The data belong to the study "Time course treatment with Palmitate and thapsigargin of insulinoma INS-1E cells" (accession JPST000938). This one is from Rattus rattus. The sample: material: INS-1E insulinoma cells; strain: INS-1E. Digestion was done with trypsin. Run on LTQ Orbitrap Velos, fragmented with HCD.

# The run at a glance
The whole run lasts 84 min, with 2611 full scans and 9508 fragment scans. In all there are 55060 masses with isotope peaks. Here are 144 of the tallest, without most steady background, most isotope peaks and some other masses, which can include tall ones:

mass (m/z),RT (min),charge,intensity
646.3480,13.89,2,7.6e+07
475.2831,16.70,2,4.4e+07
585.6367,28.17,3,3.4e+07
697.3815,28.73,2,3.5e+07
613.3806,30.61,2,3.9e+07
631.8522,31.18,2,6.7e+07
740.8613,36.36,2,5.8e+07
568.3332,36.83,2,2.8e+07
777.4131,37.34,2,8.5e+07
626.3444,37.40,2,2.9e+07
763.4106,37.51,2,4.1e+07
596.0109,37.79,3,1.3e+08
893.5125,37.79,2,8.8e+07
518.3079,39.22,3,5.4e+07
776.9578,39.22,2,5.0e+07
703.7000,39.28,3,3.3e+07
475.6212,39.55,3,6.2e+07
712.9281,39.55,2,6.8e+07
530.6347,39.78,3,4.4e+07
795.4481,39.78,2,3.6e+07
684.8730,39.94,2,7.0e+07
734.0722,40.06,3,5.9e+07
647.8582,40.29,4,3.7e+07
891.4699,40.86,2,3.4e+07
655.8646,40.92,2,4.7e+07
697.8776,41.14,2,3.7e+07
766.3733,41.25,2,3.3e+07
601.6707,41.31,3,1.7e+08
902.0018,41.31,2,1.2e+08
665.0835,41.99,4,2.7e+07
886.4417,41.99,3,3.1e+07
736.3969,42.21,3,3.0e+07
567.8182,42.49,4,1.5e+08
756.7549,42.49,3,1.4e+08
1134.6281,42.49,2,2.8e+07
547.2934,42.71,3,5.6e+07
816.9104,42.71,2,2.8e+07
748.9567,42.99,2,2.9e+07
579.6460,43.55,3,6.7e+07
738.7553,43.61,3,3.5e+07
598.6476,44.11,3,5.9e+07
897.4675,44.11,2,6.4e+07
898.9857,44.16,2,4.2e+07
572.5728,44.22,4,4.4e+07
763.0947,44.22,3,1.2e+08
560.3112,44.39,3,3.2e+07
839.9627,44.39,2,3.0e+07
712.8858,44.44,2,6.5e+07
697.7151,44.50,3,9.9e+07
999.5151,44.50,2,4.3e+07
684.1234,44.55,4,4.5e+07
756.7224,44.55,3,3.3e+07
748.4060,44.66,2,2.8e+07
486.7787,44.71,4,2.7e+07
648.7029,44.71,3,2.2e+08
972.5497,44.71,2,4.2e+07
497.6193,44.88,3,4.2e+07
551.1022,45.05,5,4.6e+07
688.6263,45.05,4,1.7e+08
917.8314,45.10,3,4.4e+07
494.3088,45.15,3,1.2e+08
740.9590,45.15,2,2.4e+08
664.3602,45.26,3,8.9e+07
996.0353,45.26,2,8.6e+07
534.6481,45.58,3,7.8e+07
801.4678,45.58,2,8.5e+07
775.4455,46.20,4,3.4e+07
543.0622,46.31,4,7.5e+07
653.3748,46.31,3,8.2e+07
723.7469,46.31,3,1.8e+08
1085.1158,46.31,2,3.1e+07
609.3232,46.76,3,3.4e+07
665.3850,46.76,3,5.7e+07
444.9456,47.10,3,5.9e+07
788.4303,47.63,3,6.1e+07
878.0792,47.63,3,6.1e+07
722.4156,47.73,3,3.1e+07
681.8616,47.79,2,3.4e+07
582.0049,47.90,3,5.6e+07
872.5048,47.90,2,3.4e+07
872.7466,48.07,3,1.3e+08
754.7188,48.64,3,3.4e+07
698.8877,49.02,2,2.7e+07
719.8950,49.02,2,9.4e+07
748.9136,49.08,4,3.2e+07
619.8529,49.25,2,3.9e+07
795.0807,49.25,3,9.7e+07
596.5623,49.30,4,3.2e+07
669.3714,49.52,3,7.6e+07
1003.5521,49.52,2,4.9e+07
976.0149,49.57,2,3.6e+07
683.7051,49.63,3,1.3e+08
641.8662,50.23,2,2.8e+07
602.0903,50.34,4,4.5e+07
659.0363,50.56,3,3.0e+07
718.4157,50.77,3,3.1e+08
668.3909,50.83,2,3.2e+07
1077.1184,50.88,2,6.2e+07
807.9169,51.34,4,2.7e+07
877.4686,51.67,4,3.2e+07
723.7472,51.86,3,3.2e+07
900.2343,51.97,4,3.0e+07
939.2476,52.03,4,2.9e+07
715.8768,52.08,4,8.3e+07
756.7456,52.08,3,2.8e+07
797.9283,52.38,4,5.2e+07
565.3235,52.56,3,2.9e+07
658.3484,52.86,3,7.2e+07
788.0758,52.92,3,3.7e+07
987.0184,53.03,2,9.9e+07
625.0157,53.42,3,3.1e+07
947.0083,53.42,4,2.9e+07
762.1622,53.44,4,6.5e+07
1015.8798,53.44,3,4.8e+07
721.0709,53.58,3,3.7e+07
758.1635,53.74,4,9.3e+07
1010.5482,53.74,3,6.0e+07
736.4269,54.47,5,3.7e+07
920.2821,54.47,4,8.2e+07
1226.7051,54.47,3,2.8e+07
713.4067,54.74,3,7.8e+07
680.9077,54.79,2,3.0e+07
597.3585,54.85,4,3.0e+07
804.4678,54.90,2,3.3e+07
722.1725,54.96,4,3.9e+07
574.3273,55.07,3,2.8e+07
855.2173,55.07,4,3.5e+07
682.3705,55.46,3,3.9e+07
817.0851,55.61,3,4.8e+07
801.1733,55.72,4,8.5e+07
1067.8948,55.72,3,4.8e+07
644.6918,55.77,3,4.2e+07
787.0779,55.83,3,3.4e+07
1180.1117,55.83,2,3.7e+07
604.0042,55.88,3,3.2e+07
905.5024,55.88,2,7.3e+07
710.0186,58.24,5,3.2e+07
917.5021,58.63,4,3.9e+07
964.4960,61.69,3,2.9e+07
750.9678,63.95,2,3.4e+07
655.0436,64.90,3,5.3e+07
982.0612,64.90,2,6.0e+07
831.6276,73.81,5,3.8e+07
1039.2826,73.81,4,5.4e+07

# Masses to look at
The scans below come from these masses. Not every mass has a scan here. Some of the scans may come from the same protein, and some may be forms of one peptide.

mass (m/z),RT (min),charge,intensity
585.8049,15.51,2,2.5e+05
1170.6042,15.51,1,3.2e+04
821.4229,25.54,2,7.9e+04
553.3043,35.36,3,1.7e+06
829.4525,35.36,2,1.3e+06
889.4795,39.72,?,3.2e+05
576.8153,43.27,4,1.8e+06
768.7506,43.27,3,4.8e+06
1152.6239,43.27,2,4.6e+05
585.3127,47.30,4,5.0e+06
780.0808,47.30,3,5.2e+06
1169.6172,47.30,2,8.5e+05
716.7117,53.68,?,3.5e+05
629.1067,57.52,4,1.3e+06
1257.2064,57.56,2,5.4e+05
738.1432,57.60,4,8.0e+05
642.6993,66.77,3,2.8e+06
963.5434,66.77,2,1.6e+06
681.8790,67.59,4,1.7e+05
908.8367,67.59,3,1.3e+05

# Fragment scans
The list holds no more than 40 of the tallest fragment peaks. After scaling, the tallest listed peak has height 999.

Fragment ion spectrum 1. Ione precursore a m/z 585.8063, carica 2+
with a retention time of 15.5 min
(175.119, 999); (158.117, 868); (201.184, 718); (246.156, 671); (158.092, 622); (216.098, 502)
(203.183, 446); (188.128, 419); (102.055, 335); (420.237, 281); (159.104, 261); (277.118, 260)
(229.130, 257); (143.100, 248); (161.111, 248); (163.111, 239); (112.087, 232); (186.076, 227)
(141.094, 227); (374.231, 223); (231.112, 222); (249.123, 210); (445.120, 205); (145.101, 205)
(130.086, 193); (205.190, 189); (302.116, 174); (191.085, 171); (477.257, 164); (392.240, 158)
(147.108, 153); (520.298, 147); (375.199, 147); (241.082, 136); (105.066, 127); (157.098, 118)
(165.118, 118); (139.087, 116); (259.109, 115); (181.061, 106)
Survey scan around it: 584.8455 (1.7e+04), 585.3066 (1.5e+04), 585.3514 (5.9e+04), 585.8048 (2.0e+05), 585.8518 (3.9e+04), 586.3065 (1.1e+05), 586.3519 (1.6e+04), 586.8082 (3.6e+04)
Fragment matches: 175.119 is y1 +R, 246.156 is y2 +A, 375.199 is y3 +E, 392.240 is b1 +(itraq8)-S, 520.298 is b2 +Q, 158.092 is y1-17, 229.130 is y2-17, 102.055 is immonium E, 112.087 is immonium R-17
Best hit: (itraq8)-SQFEEAR 99%
From: Probable inactive tRNA-specific adenosine deaminase-like protein 3 (Adat3, Q561R2, Rattus norvegicus)

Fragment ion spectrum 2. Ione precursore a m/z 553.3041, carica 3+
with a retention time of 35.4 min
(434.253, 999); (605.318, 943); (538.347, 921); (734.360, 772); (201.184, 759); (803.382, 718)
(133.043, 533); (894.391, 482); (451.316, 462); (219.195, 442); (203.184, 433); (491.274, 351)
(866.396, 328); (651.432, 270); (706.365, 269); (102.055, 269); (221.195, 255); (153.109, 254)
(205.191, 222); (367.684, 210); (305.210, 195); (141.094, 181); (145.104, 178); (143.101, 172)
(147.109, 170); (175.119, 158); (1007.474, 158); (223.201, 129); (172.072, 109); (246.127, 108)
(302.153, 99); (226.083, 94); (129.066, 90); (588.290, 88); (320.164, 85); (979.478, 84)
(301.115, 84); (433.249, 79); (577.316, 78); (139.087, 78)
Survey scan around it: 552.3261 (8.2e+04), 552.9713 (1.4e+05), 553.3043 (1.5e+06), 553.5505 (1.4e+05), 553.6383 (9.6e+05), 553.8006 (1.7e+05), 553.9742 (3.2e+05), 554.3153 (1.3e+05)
Fragment matches: 451.316 is y1 +K(itraq8), 538.347 is y2 +S, 651.432 is y3 +L, 434.253 is b1 +(itraq8)-E, 491.274 is b2 +G, 605.318 is b3 +N, 734.360 is b4 +E, 894.391 is b5 +C(cam), 1007.474 is b6 +L, 588.290 is b3-17, 577.316 is a3, 706.365 is a4, 866.396 is a5, 979.478 is a6, 172.072 is internal-GN, 301.115 is internal-GNE, 102.055 is immonium E, 133.043 is immonium C(cam), 305.210 is tag ion
Best hit: (itraq8)-EGNEC(cam)LLSK(itraq8) 99%
From: Dual E2 ubiquitin-conjugating enzyme/E3 ubiquitin-protein ligase BIRC6 (Birc6, A0A0G2JZ53, Rattus norvegicus)

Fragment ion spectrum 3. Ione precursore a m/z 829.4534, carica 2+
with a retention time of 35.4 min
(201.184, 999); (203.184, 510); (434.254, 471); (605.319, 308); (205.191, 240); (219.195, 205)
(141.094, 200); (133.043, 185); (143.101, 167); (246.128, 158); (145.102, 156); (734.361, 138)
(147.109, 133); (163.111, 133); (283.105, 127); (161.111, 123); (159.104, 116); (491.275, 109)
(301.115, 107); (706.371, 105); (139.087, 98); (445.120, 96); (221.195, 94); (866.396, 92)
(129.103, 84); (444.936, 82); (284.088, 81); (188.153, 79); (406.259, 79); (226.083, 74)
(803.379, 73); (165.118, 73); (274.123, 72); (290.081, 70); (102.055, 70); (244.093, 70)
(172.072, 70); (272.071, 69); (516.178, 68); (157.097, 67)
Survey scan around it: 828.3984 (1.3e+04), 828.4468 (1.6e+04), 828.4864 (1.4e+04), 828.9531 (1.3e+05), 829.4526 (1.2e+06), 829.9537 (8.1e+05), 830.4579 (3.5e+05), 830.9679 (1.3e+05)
The same neutral mass as scan 2, at another charge and at about the same time. Shared peaks include that scan's b1, b2, b3 and b4.
Fragment matches: 434.254 is b1 +(itraq8)-E, 491.275 is b2 +G, 605.319 is b3 +N, 734.361 is b4 +E, 406.259 is a1, 706.371 is a4, 102.055 is immonium E, 133.043 is immonium C(cam)
Best hit: (itraq8)-EGNEC(cam)LLSK(itraq8) 99%
From: Dual E2 ubiquitin-conjugating enzyme/E3 ubiquitin-protein ligase BIRC6 (Birc6, A0A0G2JZ53, Rattus norvegicus)

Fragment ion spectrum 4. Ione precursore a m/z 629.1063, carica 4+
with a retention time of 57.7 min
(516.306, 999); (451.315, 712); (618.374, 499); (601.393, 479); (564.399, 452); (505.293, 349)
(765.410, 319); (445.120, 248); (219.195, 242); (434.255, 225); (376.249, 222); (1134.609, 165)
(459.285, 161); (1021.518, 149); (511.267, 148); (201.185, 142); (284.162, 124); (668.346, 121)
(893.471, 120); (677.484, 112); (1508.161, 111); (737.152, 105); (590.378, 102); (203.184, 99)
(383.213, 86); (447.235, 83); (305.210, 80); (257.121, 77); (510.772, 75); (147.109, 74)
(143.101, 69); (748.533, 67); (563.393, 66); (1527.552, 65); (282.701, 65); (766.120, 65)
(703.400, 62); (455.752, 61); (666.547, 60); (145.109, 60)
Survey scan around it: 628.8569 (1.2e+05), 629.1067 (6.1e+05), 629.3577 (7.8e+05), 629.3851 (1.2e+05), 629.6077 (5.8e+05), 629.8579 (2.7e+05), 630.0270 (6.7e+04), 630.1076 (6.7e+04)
Fragment matches: 451.315 is y1 +K(itraq8), 564.399 is y2 +L, 282.701 is y2(2+), 677.484 is y3 +L, 748.533 is y4 +A, 434.255 is b1 +(itraq8)-E, 505.293 is b2 +A, 618.374 is b3 +L, 765.410 is b4 +M(ox), 893.471 is b5 +Q, 1021.518 is b6 +Q, 1134.609 is b7 +L, 590.378 is a3, 257.121 is internal-QQ, 305.210 is tag ion
Best hit: (itraq8)-EALM(ox)QQLNSESLTALLK(itraq8) 99%
From: Peroxisomal biogenesis factor 3 (Pex3, Q9JJK4, Rattus norvegicus)

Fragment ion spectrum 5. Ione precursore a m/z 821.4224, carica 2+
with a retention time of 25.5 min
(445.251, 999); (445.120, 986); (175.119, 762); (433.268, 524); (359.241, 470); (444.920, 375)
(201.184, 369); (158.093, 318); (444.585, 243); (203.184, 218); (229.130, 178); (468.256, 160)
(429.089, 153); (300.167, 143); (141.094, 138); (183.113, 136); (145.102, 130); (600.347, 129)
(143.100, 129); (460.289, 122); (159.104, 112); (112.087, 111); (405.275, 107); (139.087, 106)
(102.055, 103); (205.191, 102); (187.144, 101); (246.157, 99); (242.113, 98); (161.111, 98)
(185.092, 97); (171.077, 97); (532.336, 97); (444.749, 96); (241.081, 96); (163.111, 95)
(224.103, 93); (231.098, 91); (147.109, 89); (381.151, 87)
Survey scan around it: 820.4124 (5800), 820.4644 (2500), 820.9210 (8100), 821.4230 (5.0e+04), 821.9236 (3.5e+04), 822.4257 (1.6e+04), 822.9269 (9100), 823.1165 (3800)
Fragment matches: 175.119 is y1 +R, 246.157 is y2 +A, 359.241 is y3 +L, 460.289 is y4 +T, 433.268 is b1 +(itraq8)-Q, 532.336 is b2 +V, 158.093 is y1-17, 229.130 is y2-17, 600.347 is y6-64, 405.275 is a1, 102.055 is immonium E, 112.087 is immonium R-17
Best hit: (itraq8)-QVSTEEGM(ox)TLAR 99%
From: GTP-binding protein Rit2 (Rit2, Q5BJQ5, Rattus norvegicus)

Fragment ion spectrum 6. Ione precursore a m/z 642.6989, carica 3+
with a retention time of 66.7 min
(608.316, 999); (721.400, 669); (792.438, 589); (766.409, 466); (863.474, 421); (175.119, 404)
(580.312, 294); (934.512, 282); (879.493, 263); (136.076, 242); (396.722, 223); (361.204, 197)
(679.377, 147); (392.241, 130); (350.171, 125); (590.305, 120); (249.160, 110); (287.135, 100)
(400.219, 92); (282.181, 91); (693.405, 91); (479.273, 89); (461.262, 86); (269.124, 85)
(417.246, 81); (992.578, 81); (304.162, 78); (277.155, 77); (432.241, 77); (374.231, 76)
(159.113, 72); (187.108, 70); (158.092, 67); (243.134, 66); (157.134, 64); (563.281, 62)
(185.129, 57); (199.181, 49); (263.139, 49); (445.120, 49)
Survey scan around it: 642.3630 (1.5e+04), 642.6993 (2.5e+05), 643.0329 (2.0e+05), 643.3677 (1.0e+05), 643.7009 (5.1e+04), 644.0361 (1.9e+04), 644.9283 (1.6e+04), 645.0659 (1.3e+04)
Fragment matches: 175.119 is y1 +R, 304.162 is y2 +E, 417.246 is y3 +L, 580.312 is y4 +Y, 679.377 is y5 +V, 766.409 is y6 +S, 879.493 is y7 +L, 992.578 is y8 +L, 392.241 is b1 +(itraq8)-S, 479.273 is b2 +S, 608.316 is b3 +E, 721.400 is b4 +L, 792.438 is b5 +A, 863.474 is b6 +A, 934.512 is b7 +A, 158.092 is y1-17, 287.135 is y2-17, 400.219 is y3-17, 563.281 is y4-17, 461.262 is b2-18, 590.305 is b3-18, 693.405 is a4, 157.134 is internal-LA-28, 159.113 is internal-SV-28, 185.129 is internal-LA, 187.108 is internal-SV, 243.134 is internal-EL, 249.160 is internal-YL-28, 263.139 is internal-VY, 277.155 is internal-YL, 350.171 is internal-SVY, 136.076 is immonium Y
Best hit: (itraq8)-SSELAAALLSVYLER 99%
From: Extended synaptotagmin-1 (Esyt1, Q9Z1X1, Rattus norvegicus)

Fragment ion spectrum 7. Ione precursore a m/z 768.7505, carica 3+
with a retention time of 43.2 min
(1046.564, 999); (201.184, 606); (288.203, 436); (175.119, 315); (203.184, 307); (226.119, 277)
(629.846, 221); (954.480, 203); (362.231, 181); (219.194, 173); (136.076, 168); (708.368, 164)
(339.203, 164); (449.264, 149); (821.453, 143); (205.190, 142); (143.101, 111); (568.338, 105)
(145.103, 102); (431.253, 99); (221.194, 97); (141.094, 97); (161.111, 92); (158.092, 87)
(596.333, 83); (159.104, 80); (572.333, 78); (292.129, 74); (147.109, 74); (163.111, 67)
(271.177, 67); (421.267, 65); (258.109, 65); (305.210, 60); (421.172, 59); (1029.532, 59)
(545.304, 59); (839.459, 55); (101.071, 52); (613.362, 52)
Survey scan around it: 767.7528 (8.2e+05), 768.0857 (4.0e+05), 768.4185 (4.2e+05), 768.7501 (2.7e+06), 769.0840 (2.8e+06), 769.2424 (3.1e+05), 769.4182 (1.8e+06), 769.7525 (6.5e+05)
Fragment matches: 175.119 is y1 +R, 288.203 is y2 +I, 545.304 is y4 +QE, 708.368 is y5 +Y, 821.453 is y6 +L, 1046.564 is y8 +PQ, 362.231 is b1 +(itraq8)-G, 449.264 is b2 +S, 596.333 is b3 +F, 572.333 is b5(2+) +K(itraq8)D, 629.846 is b6(2+) +D, 158.092 is y1-17, 271.177 is y2-17, 1029.532 is y8-17, 431.253 is b2-18, 421.267 is a2, 568.338 is a3, 226.119 is internal-PQ, 258.109 is internal-QE, 292.129 is internal-YQ, 339.203 is internal-PQL, 421.172 is internal-YQE, 101.071 is immonium Q, 136.076 is immonium Y, 305.210 is tag ion
Best hit: (itraq8)-GSFK(itraq8)DDPQLYQEIR 99%
From: LOC687105 protein (Arhgef16, B2GUW2, Rattus norvegicus)

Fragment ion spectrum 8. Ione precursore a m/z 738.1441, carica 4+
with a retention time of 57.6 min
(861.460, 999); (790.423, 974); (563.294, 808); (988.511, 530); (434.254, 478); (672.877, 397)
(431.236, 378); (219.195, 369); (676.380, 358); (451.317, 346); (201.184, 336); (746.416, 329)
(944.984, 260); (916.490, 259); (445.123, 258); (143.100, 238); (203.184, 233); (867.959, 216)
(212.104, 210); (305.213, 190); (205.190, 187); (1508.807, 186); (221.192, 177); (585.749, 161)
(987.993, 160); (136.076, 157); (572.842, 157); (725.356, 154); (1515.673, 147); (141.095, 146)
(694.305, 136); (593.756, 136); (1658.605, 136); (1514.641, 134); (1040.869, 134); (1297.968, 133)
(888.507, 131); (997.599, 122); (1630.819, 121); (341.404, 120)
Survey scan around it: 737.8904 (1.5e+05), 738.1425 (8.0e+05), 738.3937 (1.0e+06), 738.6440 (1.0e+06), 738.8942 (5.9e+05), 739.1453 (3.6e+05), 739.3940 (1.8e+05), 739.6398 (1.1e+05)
Fragment matches: 451.317 is y1 +K(itraq8), 997.599 is y5, 572.842 is y6(2+) +F, 672.877 is y8(2+) +AE, 746.416 is y9(2+) +F, 867.959 is y11(2+) +NE, 916.490 is y12(2+) +P, 944.984 is y13(2+) +G, 988.511 is y14(2+) +S, 434.254 is b1 +(itraq8)-E, 563.294 is b2 +E, 676.380 is b3 +L, 790.423 is b4 +N, 861.460 is b5 +A, 212.104 is internal-PN, 136.076 is immonium Y, 305.213 is tag ion
Best hit: (itraq8)-EELNAISGPNEFAEFYNRLK(itraq8) 99%
From: Splicing factor 3a, subunit 3 (Sf3a3, Q4KLI7, Rattus norvegicus)

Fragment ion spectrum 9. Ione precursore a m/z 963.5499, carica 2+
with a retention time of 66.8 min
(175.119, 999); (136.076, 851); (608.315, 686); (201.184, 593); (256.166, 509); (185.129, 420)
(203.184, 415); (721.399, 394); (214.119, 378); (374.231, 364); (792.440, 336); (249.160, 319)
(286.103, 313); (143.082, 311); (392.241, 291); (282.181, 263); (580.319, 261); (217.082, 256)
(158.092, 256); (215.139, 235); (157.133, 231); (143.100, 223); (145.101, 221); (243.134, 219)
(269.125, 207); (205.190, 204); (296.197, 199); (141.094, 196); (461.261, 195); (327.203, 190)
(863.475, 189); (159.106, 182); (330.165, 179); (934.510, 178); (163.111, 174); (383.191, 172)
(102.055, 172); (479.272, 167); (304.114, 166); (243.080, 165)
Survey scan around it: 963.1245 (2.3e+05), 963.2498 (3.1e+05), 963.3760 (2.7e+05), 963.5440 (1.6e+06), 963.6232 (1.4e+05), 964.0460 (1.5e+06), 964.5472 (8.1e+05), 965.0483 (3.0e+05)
The same neutral mass as scan 6, in a different charge state and at about the same time. The peaks in common include that scan's b2, b3, b4, b5, b6, b7, y1 and y4.
Fragment matches: 175.119 is y1 +R, 580.319 is y4 +YLE, 392.241 is b1 +(itraq8)-S, 479.272 is b2 +S, 608.315 is b3 +E, 721.399 is b4 +L, 792.440 is b5 +A, 863.475 is b6 +A, 934.510 is b7 +A, 158.092 is y1-17, 461.261 is b2-18, 214.119 is internal-AAA, 256.166 is internal-LAA, 327.203 is internal-LAAA, 330.165 is internal-SEL, 102.055 is immonium E, 136.076 is immonium Y
Best hit: (itraq8)-SSELAAALLSVYLER 90%
From: Extended synaptotagmin-1 (Esyt1, Q9Z1X1, Rattus norvegicus)

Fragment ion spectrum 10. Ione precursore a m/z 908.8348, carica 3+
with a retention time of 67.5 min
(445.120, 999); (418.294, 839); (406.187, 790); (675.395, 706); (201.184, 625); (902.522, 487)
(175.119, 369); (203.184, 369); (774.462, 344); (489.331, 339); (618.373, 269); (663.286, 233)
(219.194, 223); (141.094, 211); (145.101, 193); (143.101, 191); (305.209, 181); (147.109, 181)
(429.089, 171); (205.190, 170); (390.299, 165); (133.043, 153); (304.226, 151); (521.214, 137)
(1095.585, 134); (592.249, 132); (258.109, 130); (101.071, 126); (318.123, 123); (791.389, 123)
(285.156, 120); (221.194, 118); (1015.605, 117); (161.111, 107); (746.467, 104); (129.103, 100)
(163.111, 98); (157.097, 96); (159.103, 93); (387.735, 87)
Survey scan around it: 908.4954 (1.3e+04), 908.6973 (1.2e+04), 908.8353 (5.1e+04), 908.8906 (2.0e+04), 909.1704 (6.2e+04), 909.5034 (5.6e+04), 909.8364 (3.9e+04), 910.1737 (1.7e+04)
Fragment matches: 175.119 is y1 +R, 406.187 is y3 +AC(cam), 521.214 is y4 +D, 592.249 is y5 +A, 663.286 is y6 +A, 1095.585 is y7 +K(itraq8), 418.294 is b1 +(itraq8)-L, 489.331 is b2 +A, 618.373 is b3 +E, 675.395 is b4 +G, 774.462 is b5 +V, 902.522 is b6 +Q, 1015.605 is b7 +L, 318.123 is y2-17, 390.299 is a1, 746.467 is a5, 129.103 is internal-GV-28, 157.097 is internal-GV, 258.109 is internal-AEG, 285.156 is internal-GVQ, 101.071 is immonium Q, 133.043 is immonium C(cam), 305.209 is tag ion
Best hit: (itraq8)-LAEGVQLLC(cam)LIDK(itraq8)AADAC(cam)R 99%
From: WD repeat domain 11 (Wdr11, A0A8I6ACB1, Rattus norvegicus)

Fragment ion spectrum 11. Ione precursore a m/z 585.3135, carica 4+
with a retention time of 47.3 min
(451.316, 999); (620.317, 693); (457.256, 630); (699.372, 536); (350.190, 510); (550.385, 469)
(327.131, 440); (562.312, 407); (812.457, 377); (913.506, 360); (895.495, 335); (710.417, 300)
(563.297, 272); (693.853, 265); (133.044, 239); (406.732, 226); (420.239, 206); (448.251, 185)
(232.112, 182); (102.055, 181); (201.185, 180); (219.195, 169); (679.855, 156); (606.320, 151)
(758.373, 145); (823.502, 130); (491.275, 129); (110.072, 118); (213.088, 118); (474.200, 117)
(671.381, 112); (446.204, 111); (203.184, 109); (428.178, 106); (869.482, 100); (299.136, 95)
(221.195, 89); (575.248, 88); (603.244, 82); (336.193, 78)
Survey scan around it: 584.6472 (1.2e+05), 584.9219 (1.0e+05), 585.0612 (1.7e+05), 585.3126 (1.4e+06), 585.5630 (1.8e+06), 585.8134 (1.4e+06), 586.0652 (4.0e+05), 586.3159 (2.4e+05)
Fragment matches: 451.316 is y1 +K(itraq8), 550.385 is y2 +V, 710.417 is y3 +C(cam), 823.502 is y4 +L, 420.239 is b1 +(itraq8)-D, 491.275 is b2 +A, 562.312 is b3 +A, 699.372 is b4 +H, 350.190 is b4(2+), 812.457 is b5 +I, 406.732 is b5(2+), 913.506 is b6 +T, 457.256 is b6(2+), 563.297 is b8(2+) +PD, 620.317 is b9(2+) +N, 693.853 is b10(2+) +F, 758.373 is b11(2+) +E, 895.495 is b6-18, 448.251 is b6-18(2+), 671.381 is a4, 213.088 is internal-PD, 327.131 is internal-PDN, 428.178 is internal-TPDN, 474.200 is internal-PDNF, 603.244 is internal-PDNFE, 102.055 is immonium E, 110.072 is immonium H, 133.044 is immonium C(cam)
Best hit: (itraq8)-DAAHITPDNFELC(cam)VK(itraq8) 99%
From: Golgi brefeldin A resistant guanine nucleotide exchange factor 1 (Gbf1, F1M8X9, Rattus norvegicus)

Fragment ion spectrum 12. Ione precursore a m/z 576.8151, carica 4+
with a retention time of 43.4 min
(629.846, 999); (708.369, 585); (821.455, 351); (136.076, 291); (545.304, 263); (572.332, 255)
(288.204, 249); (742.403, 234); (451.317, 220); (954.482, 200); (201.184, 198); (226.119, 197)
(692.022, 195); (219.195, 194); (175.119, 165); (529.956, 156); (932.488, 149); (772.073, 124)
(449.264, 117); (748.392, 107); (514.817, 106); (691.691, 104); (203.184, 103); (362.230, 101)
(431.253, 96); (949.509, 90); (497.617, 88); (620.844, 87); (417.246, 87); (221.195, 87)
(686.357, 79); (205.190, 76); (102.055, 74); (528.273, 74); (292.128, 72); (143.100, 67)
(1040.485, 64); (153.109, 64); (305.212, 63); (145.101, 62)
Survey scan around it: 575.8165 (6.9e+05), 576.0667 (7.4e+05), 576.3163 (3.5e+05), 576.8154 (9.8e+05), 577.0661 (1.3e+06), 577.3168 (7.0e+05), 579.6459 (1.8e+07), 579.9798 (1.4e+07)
The same neutral mass as scan 7, in a different charge state and at about the same time. The peaks in common include scan 7's b2, b5(2+), b6(2+), y1, y2, y4, y5 and y6.
Fragment matches: 175.119 is y1 +R, 288.204 is y2 +I, 417.246 is y3 +E, 545.304 is y4 +Q, 708.369 is y5 +Y, 821.455 is y6 +L, 949.509 is y7 +Q, 362.230 is b1 +(itraq8)-G, 449.264 is b2 +S, 514.817 is b4(2+) +FK(itraq8), 572.332 is b5(2+) +D, 629.846 is b6(2+) +D, 742.403 is b8(2+) +PQ, 528.273 is y4-17, 932.488 is y7-17, 431.253 is b2-18, 620.844 is b6-18(2+), 226.119 is internal-PQ, 292.128 is internal-YQ, 102.055 is immonium E, 136.076 is immonium Y, 305.212 is tag ion
Best hit: (itraq8)-GSFK(itraq8)DDPQLYQEIR 99%
From: LOC687105 protein (Arhgef16, B2GUW2, Rattus norvegicus)

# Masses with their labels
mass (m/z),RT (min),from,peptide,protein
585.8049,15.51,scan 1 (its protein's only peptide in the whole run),(itraq8)-SQFEEAR,Adat3 (rests on one peptide)
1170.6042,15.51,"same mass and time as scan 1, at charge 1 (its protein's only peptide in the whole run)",(itraq8)-SQFEEAR,Adat3 (rests on one peptide)
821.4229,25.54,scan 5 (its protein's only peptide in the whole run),(itraq8)-QVSTEEGM(ox)TLAR,Rit2 (rests on one peptide)
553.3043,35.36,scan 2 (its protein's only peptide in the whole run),(itraq8)-EGNEC(cam)LLSK(itraq8),Birc6 (rests on one peptide)
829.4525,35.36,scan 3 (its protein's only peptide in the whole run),(itraq8)-EGNEC(cam)LLSK(itraq8),Birc6 (rests on one peptide)
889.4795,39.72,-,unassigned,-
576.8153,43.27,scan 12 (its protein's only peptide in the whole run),(itraq8)-GSFK(itraq8)DDPQLYQEIR,Arhgef16 (rests on one peptide)
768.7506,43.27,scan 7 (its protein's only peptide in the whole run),(itraq8)-GSFK(itraq8)DDPQLYQEIR,Arhgef16 (rests on one peptide)
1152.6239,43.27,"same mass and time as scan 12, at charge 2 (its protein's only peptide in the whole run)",(itraq8)-GSFK(itraq8)DDPQLYQEIR,Arhgef16 (rests on one peptide)
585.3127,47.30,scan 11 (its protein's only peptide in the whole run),(itraq8)-DAAHITPDNFELC(cam)VK(itraq8),Gbf1 (rests on one peptide)
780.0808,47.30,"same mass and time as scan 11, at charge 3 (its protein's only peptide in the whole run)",(itraq8)-DAAHITPDNFELC(cam)VK(itraq8),Gbf1 (rests on one peptide)
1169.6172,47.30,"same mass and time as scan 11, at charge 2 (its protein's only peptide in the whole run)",(itraq8)-DAAHITPDNFELC(cam)VK(itraq8),Gbf1 (rests on one peptide)
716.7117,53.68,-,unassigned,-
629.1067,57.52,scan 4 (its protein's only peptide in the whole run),(itraq8)-EALM(ox)QQLNSESLTALLK(itraq8),Pex3 (rests on one peptide)
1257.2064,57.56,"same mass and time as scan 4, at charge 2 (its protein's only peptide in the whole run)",(itraq8)-EALM(ox)QQLNSESLTALLK(itraq8),Pex3 (rests on one peptide)
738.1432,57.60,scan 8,(itraq8)-EELNAISGPNEFAEFYNRLK(itraq8),Sf3a3
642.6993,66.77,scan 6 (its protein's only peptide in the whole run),(itraq8)-SSELAAALLSVYLER,Esyt1 (rests on one peptide)
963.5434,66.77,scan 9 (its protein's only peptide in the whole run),(itraq8)-SSELAAALLSVYLER,Esyt1 (rests on one peptide)
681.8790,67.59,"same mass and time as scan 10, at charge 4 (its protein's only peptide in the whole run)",(itraq8)-LAEGVQLLC(cam)LIDK(itraq8)AADAC(cam)R,Wdr11 (rests on one peptide)
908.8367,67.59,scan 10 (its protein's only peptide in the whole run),(itraq8)-LAEGVQLLC(cam)LIDK(itraq8)AADAC(cam)R,Wdr11 (rests on one peptide)